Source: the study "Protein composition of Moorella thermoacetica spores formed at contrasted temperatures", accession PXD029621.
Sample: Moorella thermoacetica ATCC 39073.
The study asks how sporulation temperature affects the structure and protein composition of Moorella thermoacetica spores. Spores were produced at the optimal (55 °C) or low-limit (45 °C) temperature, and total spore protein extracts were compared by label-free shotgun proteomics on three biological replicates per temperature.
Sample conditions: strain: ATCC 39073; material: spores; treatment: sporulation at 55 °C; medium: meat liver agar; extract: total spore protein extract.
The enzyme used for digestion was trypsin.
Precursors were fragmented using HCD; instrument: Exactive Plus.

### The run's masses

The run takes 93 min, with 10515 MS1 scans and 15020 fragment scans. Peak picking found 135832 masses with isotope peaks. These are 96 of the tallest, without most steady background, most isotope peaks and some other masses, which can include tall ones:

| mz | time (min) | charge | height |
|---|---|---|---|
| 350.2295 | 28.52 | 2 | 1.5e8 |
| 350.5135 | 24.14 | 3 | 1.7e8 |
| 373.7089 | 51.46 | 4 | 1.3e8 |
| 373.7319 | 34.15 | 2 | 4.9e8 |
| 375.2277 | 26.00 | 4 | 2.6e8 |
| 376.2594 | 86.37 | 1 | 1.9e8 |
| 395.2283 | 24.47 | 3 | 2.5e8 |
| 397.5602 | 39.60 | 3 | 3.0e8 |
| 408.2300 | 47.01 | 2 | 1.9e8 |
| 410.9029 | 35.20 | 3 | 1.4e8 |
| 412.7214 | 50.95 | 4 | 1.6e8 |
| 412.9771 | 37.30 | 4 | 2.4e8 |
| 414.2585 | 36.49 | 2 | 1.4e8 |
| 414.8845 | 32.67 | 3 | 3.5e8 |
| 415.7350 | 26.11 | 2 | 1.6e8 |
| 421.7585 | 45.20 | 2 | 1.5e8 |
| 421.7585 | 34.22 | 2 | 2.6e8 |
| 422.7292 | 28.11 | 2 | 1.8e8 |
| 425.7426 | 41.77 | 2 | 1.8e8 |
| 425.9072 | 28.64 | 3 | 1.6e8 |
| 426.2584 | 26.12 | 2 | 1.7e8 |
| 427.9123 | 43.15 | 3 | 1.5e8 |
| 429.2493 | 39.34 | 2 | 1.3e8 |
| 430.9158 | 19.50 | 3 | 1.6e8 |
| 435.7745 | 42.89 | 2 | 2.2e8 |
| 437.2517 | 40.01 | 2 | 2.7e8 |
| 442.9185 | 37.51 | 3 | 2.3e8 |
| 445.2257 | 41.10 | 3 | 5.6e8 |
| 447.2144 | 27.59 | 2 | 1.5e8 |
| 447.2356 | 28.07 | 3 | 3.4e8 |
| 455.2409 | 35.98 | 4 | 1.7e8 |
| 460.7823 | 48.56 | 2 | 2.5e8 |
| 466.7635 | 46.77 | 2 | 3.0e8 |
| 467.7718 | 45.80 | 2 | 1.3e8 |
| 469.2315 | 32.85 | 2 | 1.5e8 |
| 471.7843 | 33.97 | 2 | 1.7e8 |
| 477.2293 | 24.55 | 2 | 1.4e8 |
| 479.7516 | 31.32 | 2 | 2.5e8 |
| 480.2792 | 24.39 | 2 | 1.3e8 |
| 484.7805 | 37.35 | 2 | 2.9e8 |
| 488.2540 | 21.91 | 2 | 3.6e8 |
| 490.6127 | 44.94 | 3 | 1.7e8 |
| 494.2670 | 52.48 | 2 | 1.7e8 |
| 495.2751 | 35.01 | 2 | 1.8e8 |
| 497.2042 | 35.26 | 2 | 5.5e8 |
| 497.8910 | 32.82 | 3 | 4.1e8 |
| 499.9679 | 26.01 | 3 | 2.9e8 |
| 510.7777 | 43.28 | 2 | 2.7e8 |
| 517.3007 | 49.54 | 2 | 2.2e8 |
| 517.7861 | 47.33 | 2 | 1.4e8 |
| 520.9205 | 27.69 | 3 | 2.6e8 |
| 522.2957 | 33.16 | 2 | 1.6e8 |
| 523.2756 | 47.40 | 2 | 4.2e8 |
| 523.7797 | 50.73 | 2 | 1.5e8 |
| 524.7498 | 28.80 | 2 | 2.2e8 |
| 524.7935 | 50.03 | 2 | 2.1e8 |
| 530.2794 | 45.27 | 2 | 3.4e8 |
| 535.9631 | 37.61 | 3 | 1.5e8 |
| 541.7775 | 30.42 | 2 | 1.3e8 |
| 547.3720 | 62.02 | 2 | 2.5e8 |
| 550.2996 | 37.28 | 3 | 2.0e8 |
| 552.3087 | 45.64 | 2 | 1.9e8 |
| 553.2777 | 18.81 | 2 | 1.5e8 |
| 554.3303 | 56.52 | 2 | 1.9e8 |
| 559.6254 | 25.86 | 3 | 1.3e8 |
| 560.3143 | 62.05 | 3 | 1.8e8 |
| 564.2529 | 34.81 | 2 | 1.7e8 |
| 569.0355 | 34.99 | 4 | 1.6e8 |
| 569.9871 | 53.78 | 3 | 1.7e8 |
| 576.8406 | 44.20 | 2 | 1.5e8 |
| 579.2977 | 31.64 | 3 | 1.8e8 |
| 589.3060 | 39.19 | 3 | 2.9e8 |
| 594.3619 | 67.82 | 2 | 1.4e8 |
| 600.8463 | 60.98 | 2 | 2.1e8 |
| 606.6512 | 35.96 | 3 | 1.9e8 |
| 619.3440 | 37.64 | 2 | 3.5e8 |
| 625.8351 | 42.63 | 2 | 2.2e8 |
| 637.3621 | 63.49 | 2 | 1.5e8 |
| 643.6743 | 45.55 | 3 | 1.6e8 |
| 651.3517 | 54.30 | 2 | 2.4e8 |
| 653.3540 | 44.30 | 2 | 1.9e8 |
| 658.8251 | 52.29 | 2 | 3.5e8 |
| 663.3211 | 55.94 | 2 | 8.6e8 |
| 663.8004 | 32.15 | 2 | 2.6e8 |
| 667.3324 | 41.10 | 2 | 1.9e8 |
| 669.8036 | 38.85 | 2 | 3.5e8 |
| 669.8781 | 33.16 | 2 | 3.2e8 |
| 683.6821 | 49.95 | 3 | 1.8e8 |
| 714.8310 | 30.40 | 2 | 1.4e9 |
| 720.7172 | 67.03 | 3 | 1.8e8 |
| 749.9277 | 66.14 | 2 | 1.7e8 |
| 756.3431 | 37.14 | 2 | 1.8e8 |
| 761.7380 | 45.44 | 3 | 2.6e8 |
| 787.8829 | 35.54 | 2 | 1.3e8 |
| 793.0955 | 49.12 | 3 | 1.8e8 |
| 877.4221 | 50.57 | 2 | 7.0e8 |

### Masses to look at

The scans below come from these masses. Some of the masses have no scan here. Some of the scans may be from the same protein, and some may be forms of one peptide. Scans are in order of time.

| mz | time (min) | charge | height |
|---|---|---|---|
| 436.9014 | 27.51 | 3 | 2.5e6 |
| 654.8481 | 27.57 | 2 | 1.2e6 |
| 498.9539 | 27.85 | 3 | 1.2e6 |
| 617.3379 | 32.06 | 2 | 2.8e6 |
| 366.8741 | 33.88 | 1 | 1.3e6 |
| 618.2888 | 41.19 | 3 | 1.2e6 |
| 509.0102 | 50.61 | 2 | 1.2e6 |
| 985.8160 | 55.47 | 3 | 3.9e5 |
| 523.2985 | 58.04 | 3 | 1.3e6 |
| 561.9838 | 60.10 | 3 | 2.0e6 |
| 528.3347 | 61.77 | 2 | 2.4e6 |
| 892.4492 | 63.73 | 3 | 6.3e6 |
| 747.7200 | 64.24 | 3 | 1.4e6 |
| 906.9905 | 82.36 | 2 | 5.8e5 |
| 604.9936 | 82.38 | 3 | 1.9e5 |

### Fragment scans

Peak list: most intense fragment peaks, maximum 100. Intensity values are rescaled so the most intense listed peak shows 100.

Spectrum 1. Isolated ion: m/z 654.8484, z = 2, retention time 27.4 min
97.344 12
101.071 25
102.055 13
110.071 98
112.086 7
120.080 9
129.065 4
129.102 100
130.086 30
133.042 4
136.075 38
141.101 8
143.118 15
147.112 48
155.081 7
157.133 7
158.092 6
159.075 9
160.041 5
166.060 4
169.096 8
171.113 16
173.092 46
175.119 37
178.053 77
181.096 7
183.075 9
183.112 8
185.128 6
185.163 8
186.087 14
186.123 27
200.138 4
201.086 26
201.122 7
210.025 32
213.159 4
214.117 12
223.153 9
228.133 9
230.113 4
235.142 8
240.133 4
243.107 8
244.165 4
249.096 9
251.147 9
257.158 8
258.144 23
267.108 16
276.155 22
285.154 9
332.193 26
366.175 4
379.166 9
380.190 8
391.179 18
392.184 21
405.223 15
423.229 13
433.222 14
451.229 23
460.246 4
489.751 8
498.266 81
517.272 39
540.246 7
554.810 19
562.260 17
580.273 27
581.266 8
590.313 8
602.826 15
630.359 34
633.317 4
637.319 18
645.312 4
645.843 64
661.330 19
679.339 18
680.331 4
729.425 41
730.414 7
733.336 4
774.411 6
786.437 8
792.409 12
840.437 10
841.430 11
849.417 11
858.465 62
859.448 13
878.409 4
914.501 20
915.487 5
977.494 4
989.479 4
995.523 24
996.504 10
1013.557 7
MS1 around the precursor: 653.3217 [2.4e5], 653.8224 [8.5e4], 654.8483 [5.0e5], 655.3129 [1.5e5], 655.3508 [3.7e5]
Top candidate: EALHEVLGQGQK (confidence 99%)
From: Acetylornithine aminotransferase (argD, Q2RG65)
Fragment matches:
- 101.071: immonium Q
- 102.055: a1
- 110.071: immonium H
- 129.102: y1-H2O
- 130.086: y1-NH3
- 143.118: LG-CO internal
- 147.112: y1
- 157.133: AL-CO internal
- 158.092: GQ-CO internal
- 171.113: LG internal
- 173.092: a2
- 183.075: b2-H2O
- 185.128: AL internal
- 185.163: VL-CO internal
- 186.087: GQ internal
- 201.086: b2
- 213.159: VL internal
- 243.107: GQG internal
- 249.096: HE-H2O internal
- 258.144: y2-NH3
- 267.108: HE internal
- 332.193: y3
- 366.175: HEV internal
- 380.190: LHE internal
- 433.222: b4-H2O
- 451.229: b4
- 460.246: y4
- 489.751: y9-NH3^2+
- 498.266: y9^2+
- 517.272: y5
- 554.810: y10^2+
- 562.260: b5-H2O
- 580.273: b5
- 630.359: y6
- 645.843: prec-H2O^2+
- 661.330: b6-H2O
- 679.339: b6
- 729.425: y7
- 774.411: b7-H2O
- 858.465: y8
- 977.494: b9
- 995.523: y9

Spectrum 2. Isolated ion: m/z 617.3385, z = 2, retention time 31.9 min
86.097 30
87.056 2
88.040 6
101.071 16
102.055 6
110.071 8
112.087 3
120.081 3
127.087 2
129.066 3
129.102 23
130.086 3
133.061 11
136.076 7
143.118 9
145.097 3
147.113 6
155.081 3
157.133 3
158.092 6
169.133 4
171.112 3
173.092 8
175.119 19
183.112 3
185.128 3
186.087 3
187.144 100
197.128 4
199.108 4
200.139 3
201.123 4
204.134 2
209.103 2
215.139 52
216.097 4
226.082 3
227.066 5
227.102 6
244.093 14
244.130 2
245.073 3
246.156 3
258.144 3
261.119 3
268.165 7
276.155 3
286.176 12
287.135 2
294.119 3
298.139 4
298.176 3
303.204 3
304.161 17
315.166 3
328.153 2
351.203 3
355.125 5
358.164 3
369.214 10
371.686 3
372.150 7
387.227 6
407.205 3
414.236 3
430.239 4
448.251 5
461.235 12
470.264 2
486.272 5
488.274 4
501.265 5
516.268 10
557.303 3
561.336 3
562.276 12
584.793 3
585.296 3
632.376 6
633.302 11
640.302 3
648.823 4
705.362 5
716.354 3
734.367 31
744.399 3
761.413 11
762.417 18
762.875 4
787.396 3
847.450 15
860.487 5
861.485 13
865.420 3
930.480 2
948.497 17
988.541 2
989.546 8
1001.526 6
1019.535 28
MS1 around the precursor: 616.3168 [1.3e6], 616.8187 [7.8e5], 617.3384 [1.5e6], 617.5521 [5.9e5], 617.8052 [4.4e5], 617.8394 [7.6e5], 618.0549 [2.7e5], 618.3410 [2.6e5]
Top candidate: TLATLTATGQEK (confidence 99%)
From: Acetylornithine aminotransferase (argD, Q2RG65)
Fragment matches:
- 86.097: immonium L/I
- 101.071: immonium Q
- 102.055: immonium E
- 129.102: y1-H2O
- 130.086: y1-NH3
- 145.097: AT-CO internal
- 147.113: y1
- 155.081: AT-H2O internal
- 157.133: LA-CO internal
- 158.092: GQ-CO internal
- 173.092: AT internal
- 185.128: LA internal
- 186.087: GQ internal
- 187.144: a2
- 197.128: b2-H2O
- 215.139: b2
- 258.144: y2-H2O
- 268.165: b3-H2O
- 276.155: y2
- 286.176: b3
- 287.135: TGQ internal
- 369.214: b4-H2O
- 387.227: b4
- 461.235: y4
- 501.265: y10-H2O^2+
- 716.354: y7-H2O
- 734.367: y7
- 847.450: y8
- 930.480: y9-H2O
- 948.497: y9
- 1001.526: y10-H2O
- 1019.535: y10
Likely co-fragmented peptide: DQQVEALTTAR/2 at m/z 616.32, with y1 175.119, b2 244.093, y2 246.156, b3 372.150, y4 448.251, y5 561.336, y6 632.376, y7 761.413, y8 860.487, y9 988.541

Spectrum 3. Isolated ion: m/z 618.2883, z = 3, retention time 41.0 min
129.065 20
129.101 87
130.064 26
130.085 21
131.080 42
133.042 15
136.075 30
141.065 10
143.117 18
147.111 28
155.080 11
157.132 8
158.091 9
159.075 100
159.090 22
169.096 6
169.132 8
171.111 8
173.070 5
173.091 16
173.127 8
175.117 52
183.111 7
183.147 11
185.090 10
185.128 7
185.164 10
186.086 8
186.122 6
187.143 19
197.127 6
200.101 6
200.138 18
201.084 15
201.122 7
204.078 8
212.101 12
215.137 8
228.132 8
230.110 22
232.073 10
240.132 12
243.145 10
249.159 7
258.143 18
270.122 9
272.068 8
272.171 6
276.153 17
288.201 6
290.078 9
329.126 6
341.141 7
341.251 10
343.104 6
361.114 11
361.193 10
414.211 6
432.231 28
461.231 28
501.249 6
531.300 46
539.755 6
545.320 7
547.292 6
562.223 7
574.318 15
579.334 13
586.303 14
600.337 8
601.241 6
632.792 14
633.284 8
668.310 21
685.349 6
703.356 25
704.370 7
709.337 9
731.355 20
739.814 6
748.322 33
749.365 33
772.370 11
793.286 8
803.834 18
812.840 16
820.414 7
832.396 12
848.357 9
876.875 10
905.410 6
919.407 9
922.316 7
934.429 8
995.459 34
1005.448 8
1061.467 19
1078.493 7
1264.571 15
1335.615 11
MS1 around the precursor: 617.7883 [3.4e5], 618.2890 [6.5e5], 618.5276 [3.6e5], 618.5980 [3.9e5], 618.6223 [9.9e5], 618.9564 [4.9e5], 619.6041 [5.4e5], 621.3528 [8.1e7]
Top candidate: no reliable match

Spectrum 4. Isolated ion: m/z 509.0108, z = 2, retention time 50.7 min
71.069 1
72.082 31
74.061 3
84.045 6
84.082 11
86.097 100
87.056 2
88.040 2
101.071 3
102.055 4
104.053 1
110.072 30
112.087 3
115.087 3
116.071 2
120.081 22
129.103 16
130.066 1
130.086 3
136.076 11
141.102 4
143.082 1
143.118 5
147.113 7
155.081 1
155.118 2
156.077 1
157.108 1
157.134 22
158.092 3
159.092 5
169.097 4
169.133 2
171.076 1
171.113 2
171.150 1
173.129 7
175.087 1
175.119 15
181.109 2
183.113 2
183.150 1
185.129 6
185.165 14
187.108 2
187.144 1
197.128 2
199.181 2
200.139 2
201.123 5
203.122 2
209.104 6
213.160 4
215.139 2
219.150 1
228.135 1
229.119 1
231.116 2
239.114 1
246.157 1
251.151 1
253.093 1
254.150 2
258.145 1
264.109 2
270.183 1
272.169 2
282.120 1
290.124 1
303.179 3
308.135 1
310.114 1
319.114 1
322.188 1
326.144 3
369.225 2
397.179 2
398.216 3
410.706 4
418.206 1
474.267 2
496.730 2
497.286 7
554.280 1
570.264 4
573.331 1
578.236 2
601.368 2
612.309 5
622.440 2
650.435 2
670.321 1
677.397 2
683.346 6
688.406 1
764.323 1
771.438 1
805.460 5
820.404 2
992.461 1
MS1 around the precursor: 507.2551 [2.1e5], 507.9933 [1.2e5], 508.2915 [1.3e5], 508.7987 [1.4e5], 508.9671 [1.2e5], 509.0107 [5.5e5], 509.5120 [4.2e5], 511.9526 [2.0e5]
Top candidate: unidentified

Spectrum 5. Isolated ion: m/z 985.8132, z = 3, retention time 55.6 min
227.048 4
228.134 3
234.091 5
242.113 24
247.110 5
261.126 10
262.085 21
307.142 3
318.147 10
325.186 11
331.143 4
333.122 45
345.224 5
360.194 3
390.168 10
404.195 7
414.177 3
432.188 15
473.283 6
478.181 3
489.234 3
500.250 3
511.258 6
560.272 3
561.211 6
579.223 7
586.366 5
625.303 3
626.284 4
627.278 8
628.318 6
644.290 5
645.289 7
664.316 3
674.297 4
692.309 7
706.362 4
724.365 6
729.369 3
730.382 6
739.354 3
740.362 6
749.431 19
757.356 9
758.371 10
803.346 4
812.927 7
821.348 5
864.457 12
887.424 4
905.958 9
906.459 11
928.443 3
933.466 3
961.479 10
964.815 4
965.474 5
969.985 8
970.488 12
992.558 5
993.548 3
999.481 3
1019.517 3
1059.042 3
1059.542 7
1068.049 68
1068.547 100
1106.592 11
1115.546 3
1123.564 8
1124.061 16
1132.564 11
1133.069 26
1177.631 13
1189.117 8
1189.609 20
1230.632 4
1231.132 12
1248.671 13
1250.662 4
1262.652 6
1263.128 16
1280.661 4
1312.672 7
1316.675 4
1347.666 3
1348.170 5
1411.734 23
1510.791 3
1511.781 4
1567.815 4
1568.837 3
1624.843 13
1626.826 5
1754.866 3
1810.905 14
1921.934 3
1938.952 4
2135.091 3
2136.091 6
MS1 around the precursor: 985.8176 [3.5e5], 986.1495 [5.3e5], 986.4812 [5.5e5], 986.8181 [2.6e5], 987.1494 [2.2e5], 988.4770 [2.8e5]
Top candidate: TC(cam)AVM(ox)LEPVQGEGGVYAANKDYLQAVR (confidence 99%)
From: Acetylornithine aminotransferase (argD, Q2RG65)
Fragment matches:
- 228.134: VQ internal
- 234.091: a2
- 247.110: VM(ox) internal
- 261.126: M(ox)L internal
- 262.085: b2
- 318.147: AVM(ox) internal
- 325.186: PVQ internal
- 331.143: C(cam)AV internal
- 333.122: b3
- 345.224: y3
- 360.194: VM(ox)L internal
- 390.168: M(ox)LE internal
- 404.195: a4
- 414.177: b4-H2O
- 432.188: b4
- 473.283: y4
- 478.181: C(cam)AVM(ox) internal
- 489.234: VM(ox)LE internal
- 561.211: b5-H2O
- 579.223: b5
- 586.366: y5
- 664.316: a6
- 674.297: b6-H2O
- 692.309: b6
- 706.362: y12^2+
- 749.431: y6
- 757.356: b7-CH4SO
- 803.346: b7-H2O
- 812.927: y15^2+
- 821.348: b7
- 864.457: y7
- 905.958: y17^2+
- 906.459: y17^2+ iso1
- 961.479: y18-NH3^2+
- 969.985: y18^2+
- 970.488: y18^2+ iso1
- 992.558: y8
- 1019.517: y19^2+
- 1059.042: y20-H2O^2+
- 1059.542: y20-NH3^2+
- 1068.049: y20^2+
- 1068.547: y20^2+ iso1
- 1106.592: y9
- 1123.564: y21-H2O^2+
- 1124.061: y21-NH3^2+
- 1132.564: y21^2+
- 1133.069: y21^2+ iso1
- 1177.631: y10
- 1189.117: y22^2+
- 1189.609: y22^2+ iso1
- 1248.671: y11
- 1347.666: y25^2+
- 1348.170: y25^2+ iso1
- 1411.734: y12
- 1510.791: y13
- 1567.815: y14
- 1624.843: y15
- 1810.905: y17
- 1921.934: y18-NH3
- 1938.952: y18
- 2135.091: y20
- 2136.091: y20 iso1

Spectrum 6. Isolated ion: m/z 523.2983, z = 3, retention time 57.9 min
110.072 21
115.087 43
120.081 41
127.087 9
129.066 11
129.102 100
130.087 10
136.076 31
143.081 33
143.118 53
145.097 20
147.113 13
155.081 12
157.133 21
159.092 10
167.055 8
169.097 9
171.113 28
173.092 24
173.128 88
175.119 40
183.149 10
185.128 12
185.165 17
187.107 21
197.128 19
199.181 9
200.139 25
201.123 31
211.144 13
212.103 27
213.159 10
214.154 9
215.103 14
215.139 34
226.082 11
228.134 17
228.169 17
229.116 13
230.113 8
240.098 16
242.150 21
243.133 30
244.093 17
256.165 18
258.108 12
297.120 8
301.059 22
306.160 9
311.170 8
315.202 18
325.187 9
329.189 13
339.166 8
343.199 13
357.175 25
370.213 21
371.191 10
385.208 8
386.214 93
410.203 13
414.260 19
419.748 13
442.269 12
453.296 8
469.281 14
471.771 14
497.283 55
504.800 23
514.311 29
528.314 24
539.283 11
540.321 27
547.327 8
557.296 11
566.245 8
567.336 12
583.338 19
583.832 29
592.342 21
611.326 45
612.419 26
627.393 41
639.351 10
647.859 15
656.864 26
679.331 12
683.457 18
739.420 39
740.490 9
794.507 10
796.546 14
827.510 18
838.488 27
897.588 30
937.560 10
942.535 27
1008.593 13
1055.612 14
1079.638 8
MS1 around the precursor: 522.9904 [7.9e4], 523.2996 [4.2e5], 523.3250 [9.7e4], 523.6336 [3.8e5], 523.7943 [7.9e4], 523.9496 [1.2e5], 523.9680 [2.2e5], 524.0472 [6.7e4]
Top candidate: AALEQLDSILKPGGR (confidence 99%)
From: Ribosomal RNA small subunit methyltransferase H (rsmH, Q2RK87)
Fragment matches:
- 115.087: a2
- 143.081: b2
- 175.119: y1
- 212.103: PGG internal
- 228.169: a3
- 256.165: b3
- 357.175: QLD internal
- 371.191: LEQ internal
- 385.208: b4
- 386.214: y4
- 414.260: y8^2+
- 471.771: y9^2+
- 497.283: y5-NH3
- 514.311: y5
- 528.314: y10^2+
- 583.832: y11-NH3^2+
- 592.342: y11^2+
- 627.393: y6
- 647.859: y12-H2O^2+
- 656.864: y12^2+
- 827.510: y8
- 942.535: y9
- 1055.612: y10

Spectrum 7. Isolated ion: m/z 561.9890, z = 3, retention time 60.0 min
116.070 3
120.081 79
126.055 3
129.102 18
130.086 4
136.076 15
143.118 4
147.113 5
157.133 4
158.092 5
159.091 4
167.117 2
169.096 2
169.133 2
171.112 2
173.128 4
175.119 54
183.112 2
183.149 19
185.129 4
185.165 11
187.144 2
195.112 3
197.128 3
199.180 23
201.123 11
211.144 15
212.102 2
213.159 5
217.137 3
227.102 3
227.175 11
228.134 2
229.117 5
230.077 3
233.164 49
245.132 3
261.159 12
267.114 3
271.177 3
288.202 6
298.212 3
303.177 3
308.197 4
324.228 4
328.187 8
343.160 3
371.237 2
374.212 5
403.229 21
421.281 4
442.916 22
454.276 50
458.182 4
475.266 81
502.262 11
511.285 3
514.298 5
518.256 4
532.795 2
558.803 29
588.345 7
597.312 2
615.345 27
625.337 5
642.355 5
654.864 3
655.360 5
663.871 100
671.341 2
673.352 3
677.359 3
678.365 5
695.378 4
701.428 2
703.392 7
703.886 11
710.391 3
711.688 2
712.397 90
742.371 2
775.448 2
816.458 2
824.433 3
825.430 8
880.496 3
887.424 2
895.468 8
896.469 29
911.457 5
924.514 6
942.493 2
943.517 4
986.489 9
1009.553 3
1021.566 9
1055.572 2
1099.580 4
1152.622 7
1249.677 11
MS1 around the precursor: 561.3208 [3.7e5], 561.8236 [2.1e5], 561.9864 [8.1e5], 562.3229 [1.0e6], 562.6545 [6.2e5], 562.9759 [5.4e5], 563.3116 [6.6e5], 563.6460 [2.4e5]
Top candidate: FLPPLIVTREDIDR (confidence 90%)
From: Acetylornithine aminotransferase (argD, Q2RG65)
Fragment matches:
- 120.081: immonium F
- 158.092: y1-NH3
- 167.117: PP-CO internal
- 173.128: VT-CO internal
- 175.119: y1
- 183.112: VT-H2O internal
- 183.149: LP-CO internal
- 185.165: IV-CO internal
- 195.112: PP internal
- 199.180: LI-CO internal
- 201.123: VT internal
- 211.144: LP internal
- 213.159: IV internal
- 227.175: LI internal
- 229.117: DI internal
- 233.164: a2
- 261.159: b2
- 308.197: LPP internal
- 324.228: PLI internal
- 403.229: y3
- 421.281: LPPL internal
- 442.916: y11^3+
- 475.266: y12^3+
- 502.262: y8^2+
- 518.256: y4
- 558.803: y9^2+
- 615.345: y10^2+
- 654.864: y11-H2O^2+
- 655.360: y11-NH3^2+
- 663.871: y11^2+
- 703.392: y12-H2O^2+
- 703.886: y12-NH3^2+
- 712.397: y12^2+
- 887.424: y7-NH3
- 986.489: y8-NH3
- 1099.580: y9-NH3

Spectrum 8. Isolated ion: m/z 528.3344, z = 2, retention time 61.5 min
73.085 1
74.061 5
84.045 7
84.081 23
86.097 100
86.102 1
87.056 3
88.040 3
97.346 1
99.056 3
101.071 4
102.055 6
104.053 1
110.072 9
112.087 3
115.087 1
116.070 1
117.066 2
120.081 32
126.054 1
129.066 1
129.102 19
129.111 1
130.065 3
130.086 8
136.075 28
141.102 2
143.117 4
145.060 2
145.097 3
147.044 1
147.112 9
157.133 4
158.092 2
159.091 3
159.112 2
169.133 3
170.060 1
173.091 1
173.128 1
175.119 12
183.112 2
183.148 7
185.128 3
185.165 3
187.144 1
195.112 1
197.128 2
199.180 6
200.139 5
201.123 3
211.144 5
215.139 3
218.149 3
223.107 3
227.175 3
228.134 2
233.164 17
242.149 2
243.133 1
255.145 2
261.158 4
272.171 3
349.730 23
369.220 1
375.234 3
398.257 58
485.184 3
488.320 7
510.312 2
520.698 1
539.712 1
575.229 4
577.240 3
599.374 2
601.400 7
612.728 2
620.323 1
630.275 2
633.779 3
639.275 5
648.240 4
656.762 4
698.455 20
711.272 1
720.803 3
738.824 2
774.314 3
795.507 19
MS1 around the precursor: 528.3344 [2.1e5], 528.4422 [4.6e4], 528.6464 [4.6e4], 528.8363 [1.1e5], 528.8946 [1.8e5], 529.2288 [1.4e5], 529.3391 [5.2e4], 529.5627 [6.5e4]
Compared with scan 7, the neutral mass is about 628.29 Da lighter. Shared peaks include that scan's b2 and y1. Moved by the same mass, divided by the ion's charge: that scan's y11^2+ to 349.730 (y6^2+ here), y12^2+ to 398.257 (y7^2+ here).
Top candidate: FLPPLIVTR (confidence 99%)
From: Acetylornithine aminotransferase (argD, Q2RG65)
Fragment matches:
- 74.061: immonium T
- 86.097: immonium L/I
- 112.087: immonium R-NH3
- 120.081: immonium F
- 129.111: immonium R
- 158.092: y1-NH3
- 173.128: VT-CO internal
- 175.119: y1
- 183.112: VT-H2O internal
- 183.148: LP-CO internal
- 195.112: PP internal
- 199.180: LI-CO internal
- 201.123: VT internal
- 211.144: LP internal
- 227.175: LI internal
- 233.164: a2
- 261.158: b2
- 349.730: y6^2+
- 375.234: y3
- 398.257: y7^2+
- 488.320: y4
- 601.400: y5
- 698.455: y6
- 795.507: y7

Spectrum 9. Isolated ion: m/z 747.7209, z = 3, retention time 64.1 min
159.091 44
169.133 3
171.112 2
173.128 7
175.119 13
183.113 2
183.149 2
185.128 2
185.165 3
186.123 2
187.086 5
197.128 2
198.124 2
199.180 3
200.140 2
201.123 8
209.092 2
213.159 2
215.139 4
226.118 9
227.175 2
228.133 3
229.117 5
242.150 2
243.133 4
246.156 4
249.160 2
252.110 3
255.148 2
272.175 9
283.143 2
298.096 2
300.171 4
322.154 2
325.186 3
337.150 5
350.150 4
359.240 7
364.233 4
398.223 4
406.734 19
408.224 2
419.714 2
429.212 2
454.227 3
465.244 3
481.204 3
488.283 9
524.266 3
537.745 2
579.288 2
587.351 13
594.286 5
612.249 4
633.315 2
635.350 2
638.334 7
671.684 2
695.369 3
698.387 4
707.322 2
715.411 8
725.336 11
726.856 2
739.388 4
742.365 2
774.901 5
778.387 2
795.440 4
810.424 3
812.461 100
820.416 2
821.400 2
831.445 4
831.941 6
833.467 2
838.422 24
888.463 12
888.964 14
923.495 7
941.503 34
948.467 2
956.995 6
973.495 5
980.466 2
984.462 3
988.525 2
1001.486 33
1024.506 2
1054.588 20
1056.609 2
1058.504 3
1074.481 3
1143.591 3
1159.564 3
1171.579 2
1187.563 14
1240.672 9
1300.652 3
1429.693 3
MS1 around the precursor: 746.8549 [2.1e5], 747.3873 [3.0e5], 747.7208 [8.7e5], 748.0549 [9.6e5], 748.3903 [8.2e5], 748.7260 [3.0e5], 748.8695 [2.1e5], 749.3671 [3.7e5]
Top candidate: LIHC(cam)SNLYWIEPQVELAR (confidence 99%)
From: Acetylornithine aminotransferase (argD, Q2RG65)
Fragment matches:
- 159.091: immonium W
- 175.119: y1
- 185.128: LA internal
- 198.124: PQ-CO internal
- 199.180: a2
- 200.140: NL-CO internal
- 201.123: VE-CO internal
- 215.139: IE-CO internal
- 226.118: PQ internal
- 227.175: b2
- 228.133: NL internal
- 229.117: VE internal
- 243.133: IE internal
- 246.156: y2
- 272.175: WI-CO internal
- 298.096: HC(cam) internal
- 300.171: WI internal
- 322.154: YW-CO internal
- 325.186: PQV internal
- 350.150: YW internal
- 359.240: y3
- 364.233: b3
- 398.223: y7-NH3^2+
- 406.734: y7^2+
- 419.714: b7^2+
- 429.212: WIE internal
- 454.227: EPQV internal
- 488.283: y4
- 524.266: b4
- 587.351: y5
- 594.286: b9^2+
- 698.387: y6-NH3
- 707.322: b6-H2O
- 715.411: y6
- 725.336: b6
- 795.440: y7-NH3
- 810.424: a7
- 812.461: y7
- 820.416: b7-H2O
- 821.400: b7-NH3
- 838.422: b7
- 923.495: y8-H2O
- 941.503: y8
- 973.495: a8
- 984.462: b8-NH3
- 1001.486: b8
- 1054.588: y9
- 1159.564: a9
- 1187.563: b9
- 1240.672: y10
- 1300.652: b10
- 1429.693: b11

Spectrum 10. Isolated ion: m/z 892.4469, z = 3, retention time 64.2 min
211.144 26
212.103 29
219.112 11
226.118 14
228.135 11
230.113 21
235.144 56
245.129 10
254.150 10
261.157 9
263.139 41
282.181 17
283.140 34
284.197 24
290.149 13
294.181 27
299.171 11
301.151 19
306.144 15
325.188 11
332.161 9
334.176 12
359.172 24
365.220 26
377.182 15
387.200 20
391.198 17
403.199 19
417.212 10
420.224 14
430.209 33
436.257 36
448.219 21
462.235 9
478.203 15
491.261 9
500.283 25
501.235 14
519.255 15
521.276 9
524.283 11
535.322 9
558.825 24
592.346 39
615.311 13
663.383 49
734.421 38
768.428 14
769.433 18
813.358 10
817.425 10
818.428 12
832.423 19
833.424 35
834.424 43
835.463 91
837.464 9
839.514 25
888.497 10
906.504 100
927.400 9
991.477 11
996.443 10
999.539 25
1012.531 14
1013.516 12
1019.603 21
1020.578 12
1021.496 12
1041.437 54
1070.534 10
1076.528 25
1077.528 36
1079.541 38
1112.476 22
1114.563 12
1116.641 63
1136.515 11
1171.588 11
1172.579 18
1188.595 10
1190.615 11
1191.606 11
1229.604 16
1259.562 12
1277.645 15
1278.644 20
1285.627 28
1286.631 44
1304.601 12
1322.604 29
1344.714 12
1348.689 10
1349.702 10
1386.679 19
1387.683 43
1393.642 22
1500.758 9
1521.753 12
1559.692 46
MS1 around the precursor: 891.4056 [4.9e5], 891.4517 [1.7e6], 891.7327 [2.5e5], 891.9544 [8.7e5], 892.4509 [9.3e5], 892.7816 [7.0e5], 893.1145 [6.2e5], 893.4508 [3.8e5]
Top candidate: AASAFAPGDHASTFGGNPLATAAGVAAFK (confidence 99%)
From: Acetylornithine aminotransferase (argD, Q2RG65)
Fragment matches:
- 212.103: b3-H2O
- 226.118: APG internal
- 228.135: AGV internal
- 230.113: b3
- 282.181: PLA internal
- 283.140: b4-H2O
- 290.149: AFA internal
- 294.181: y2
- 299.171: AAGV internal
- 301.151: b4
- 306.144: SAF internal
- 325.188: NPL internal
- 365.220: y3
- 377.182: ASAF internal
- 387.200: AFAP internal
- 420.224: a5
- 430.209: b5-H2O
- 436.257: y4
- 448.219: b5
- 478.203: PGDHA internal
- 491.261: a6
- 519.255: b6
- 535.322: y5
- 558.825: y12^2+
- 592.346: y6
- 663.383: y7
- 734.421: y8
- 835.463: y9
- 888.497: y10-H2O
- 906.504: y10
- 996.443: b11
- 1021.496: y22-H2O^2+
- 1070.534: y23-NH3^2+
- 1114.563: y24^2+
- 1116.641: y12
- 1344.714: y15
- 1559.692: b17

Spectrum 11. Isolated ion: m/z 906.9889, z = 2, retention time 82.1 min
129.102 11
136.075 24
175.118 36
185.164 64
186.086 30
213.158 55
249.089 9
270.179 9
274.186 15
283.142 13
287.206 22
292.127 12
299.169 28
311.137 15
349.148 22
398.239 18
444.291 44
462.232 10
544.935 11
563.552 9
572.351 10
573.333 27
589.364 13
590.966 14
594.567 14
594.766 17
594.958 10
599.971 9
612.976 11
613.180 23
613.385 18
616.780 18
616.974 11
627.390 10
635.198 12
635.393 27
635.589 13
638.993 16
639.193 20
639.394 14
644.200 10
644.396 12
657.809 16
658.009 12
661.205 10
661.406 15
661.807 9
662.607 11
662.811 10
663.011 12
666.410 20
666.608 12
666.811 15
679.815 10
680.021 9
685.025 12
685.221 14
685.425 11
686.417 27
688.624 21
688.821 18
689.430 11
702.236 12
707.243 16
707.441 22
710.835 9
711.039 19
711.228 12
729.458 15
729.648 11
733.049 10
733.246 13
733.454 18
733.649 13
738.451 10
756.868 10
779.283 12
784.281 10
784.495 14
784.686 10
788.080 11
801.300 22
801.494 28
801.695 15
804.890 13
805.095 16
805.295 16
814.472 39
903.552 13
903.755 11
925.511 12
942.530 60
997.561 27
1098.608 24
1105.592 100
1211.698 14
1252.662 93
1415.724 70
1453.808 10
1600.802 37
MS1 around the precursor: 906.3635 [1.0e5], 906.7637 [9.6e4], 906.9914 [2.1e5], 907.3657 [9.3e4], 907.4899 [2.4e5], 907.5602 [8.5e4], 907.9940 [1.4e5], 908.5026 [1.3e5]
Top candidate: VLGQYFYQQLEGLVR (confidence 99%)
From: Acetylornithine aminotransferase (argD, Q2RG65)
Fragment matches:
- 136.075: immonium Y
- 175.118: y1
- 185.164: a2
- 213.158: b2
- 270.179: b3
- 274.186: y2
- 299.169: LGQ internal
- 349.148: GQY internal
- 398.239: b4
- 444.291: y4
- 462.232: LGQY internal
- 573.333: y5
- 686.417: y6
- 814.472: y7
- 925.511: y8-NH3
- 942.530: y8
- 1105.592: y9
- 1252.662: y10
- 1415.724: y11
- 1600.802: y13

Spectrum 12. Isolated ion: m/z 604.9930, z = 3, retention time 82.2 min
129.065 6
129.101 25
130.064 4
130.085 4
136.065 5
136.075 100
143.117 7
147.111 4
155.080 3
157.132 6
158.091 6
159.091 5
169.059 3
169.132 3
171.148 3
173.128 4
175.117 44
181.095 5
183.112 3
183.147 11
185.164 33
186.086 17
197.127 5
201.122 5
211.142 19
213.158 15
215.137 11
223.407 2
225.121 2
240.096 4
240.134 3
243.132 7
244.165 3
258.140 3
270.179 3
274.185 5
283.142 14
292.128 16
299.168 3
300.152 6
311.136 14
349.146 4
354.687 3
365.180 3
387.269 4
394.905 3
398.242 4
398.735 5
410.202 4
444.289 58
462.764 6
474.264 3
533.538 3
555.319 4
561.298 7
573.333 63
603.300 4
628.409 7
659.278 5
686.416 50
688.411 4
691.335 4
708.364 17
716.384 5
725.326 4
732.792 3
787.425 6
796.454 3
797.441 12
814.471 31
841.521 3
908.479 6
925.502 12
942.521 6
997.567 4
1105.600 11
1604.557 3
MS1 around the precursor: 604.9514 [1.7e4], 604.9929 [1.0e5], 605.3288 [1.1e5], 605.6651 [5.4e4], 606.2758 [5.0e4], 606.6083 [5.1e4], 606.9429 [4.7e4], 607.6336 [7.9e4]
Same neutral mass as scan 11, at another charge and at about the same time. Recurring here: scan 11's y1, y2, y4, y5, y6, y7, y8 and y9.
Top candidate: VLGQYFYQQLEGLVR (confidence 99%)
From: Acetylornithine aminotransferase (argD, Q2RG65)
Fragment matches:
- 136.075: immonium Y
- 158.091: y1-NH3
- 175.117: y1
- 185.164: a2
- 186.086: GQ internal
- 213.158: b2
- 215.137: LE-CO internal
- 225.121: LE-H2O internal
- 243.132: LE internal
- 270.179: b3
- 274.185: y2
- 283.142: YF-CO internal
- 292.128: QY internal
- 299.168: LGQ internal
- 300.152: LEG internal
- 311.136: YF internal
- 349.146: GQY internal
- 387.269: y3
- 398.735: y7-H2O^2+
- 444.289: y4
- 462.764: y8-H2O^2+
- 555.319: y5-H2O
- 561.298: b5
- 573.333: y5
- 686.416: y6
- 691.335: b6-NH3
- 708.364: b6
- 796.454: y7-H2O
- 797.441: y7-NH3
- 814.471: y7
- 925.502: y8-NH3
- 942.521: y8
- 1105.600: y9

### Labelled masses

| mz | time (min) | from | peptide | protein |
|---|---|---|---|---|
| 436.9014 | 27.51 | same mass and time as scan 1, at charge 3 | EALHEVLGQGQK | argD |
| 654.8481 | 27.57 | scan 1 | EALHEVLGQGQK | argD |
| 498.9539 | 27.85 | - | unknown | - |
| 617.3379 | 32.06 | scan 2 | TLATLTATGQEK | argD |
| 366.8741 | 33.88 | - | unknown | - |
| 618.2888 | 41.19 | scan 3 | unknown | - |
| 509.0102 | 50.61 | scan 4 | unknown | - |
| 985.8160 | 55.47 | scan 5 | TC(cam)AVM(ox)LEPVQGEGGVYAANKDYLQAVR | argD |
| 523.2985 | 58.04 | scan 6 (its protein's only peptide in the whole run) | AALEQLDSILKPGGR | rsmH (rests on one peptide) |
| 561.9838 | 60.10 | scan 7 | FLPPLIVTREDIDR | argD |
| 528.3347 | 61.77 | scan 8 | FLPPLIVTR | argD |
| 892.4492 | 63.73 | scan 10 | AASAFAPGDHASTFGGNPLATAAGVAAFK | argD |
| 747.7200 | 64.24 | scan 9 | LIHC(cam)SNLYWIEPQVELAR | argD |
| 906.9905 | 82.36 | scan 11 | VLGQYFYQQLEGLVR | argD |
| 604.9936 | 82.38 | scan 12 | VLGQYFYQQLEGLVR | argD |

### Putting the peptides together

- Scans 1, 2, 5, 7, 8, 9, 10, 11 and 12: 8 peptides of Acetylornithine aminotransferase (argD, Q2RG65). These scans cover residues 71-88, 142-153, 184-210, 269-297, 310-324, 371-384 and 391-402 of its 402 residues.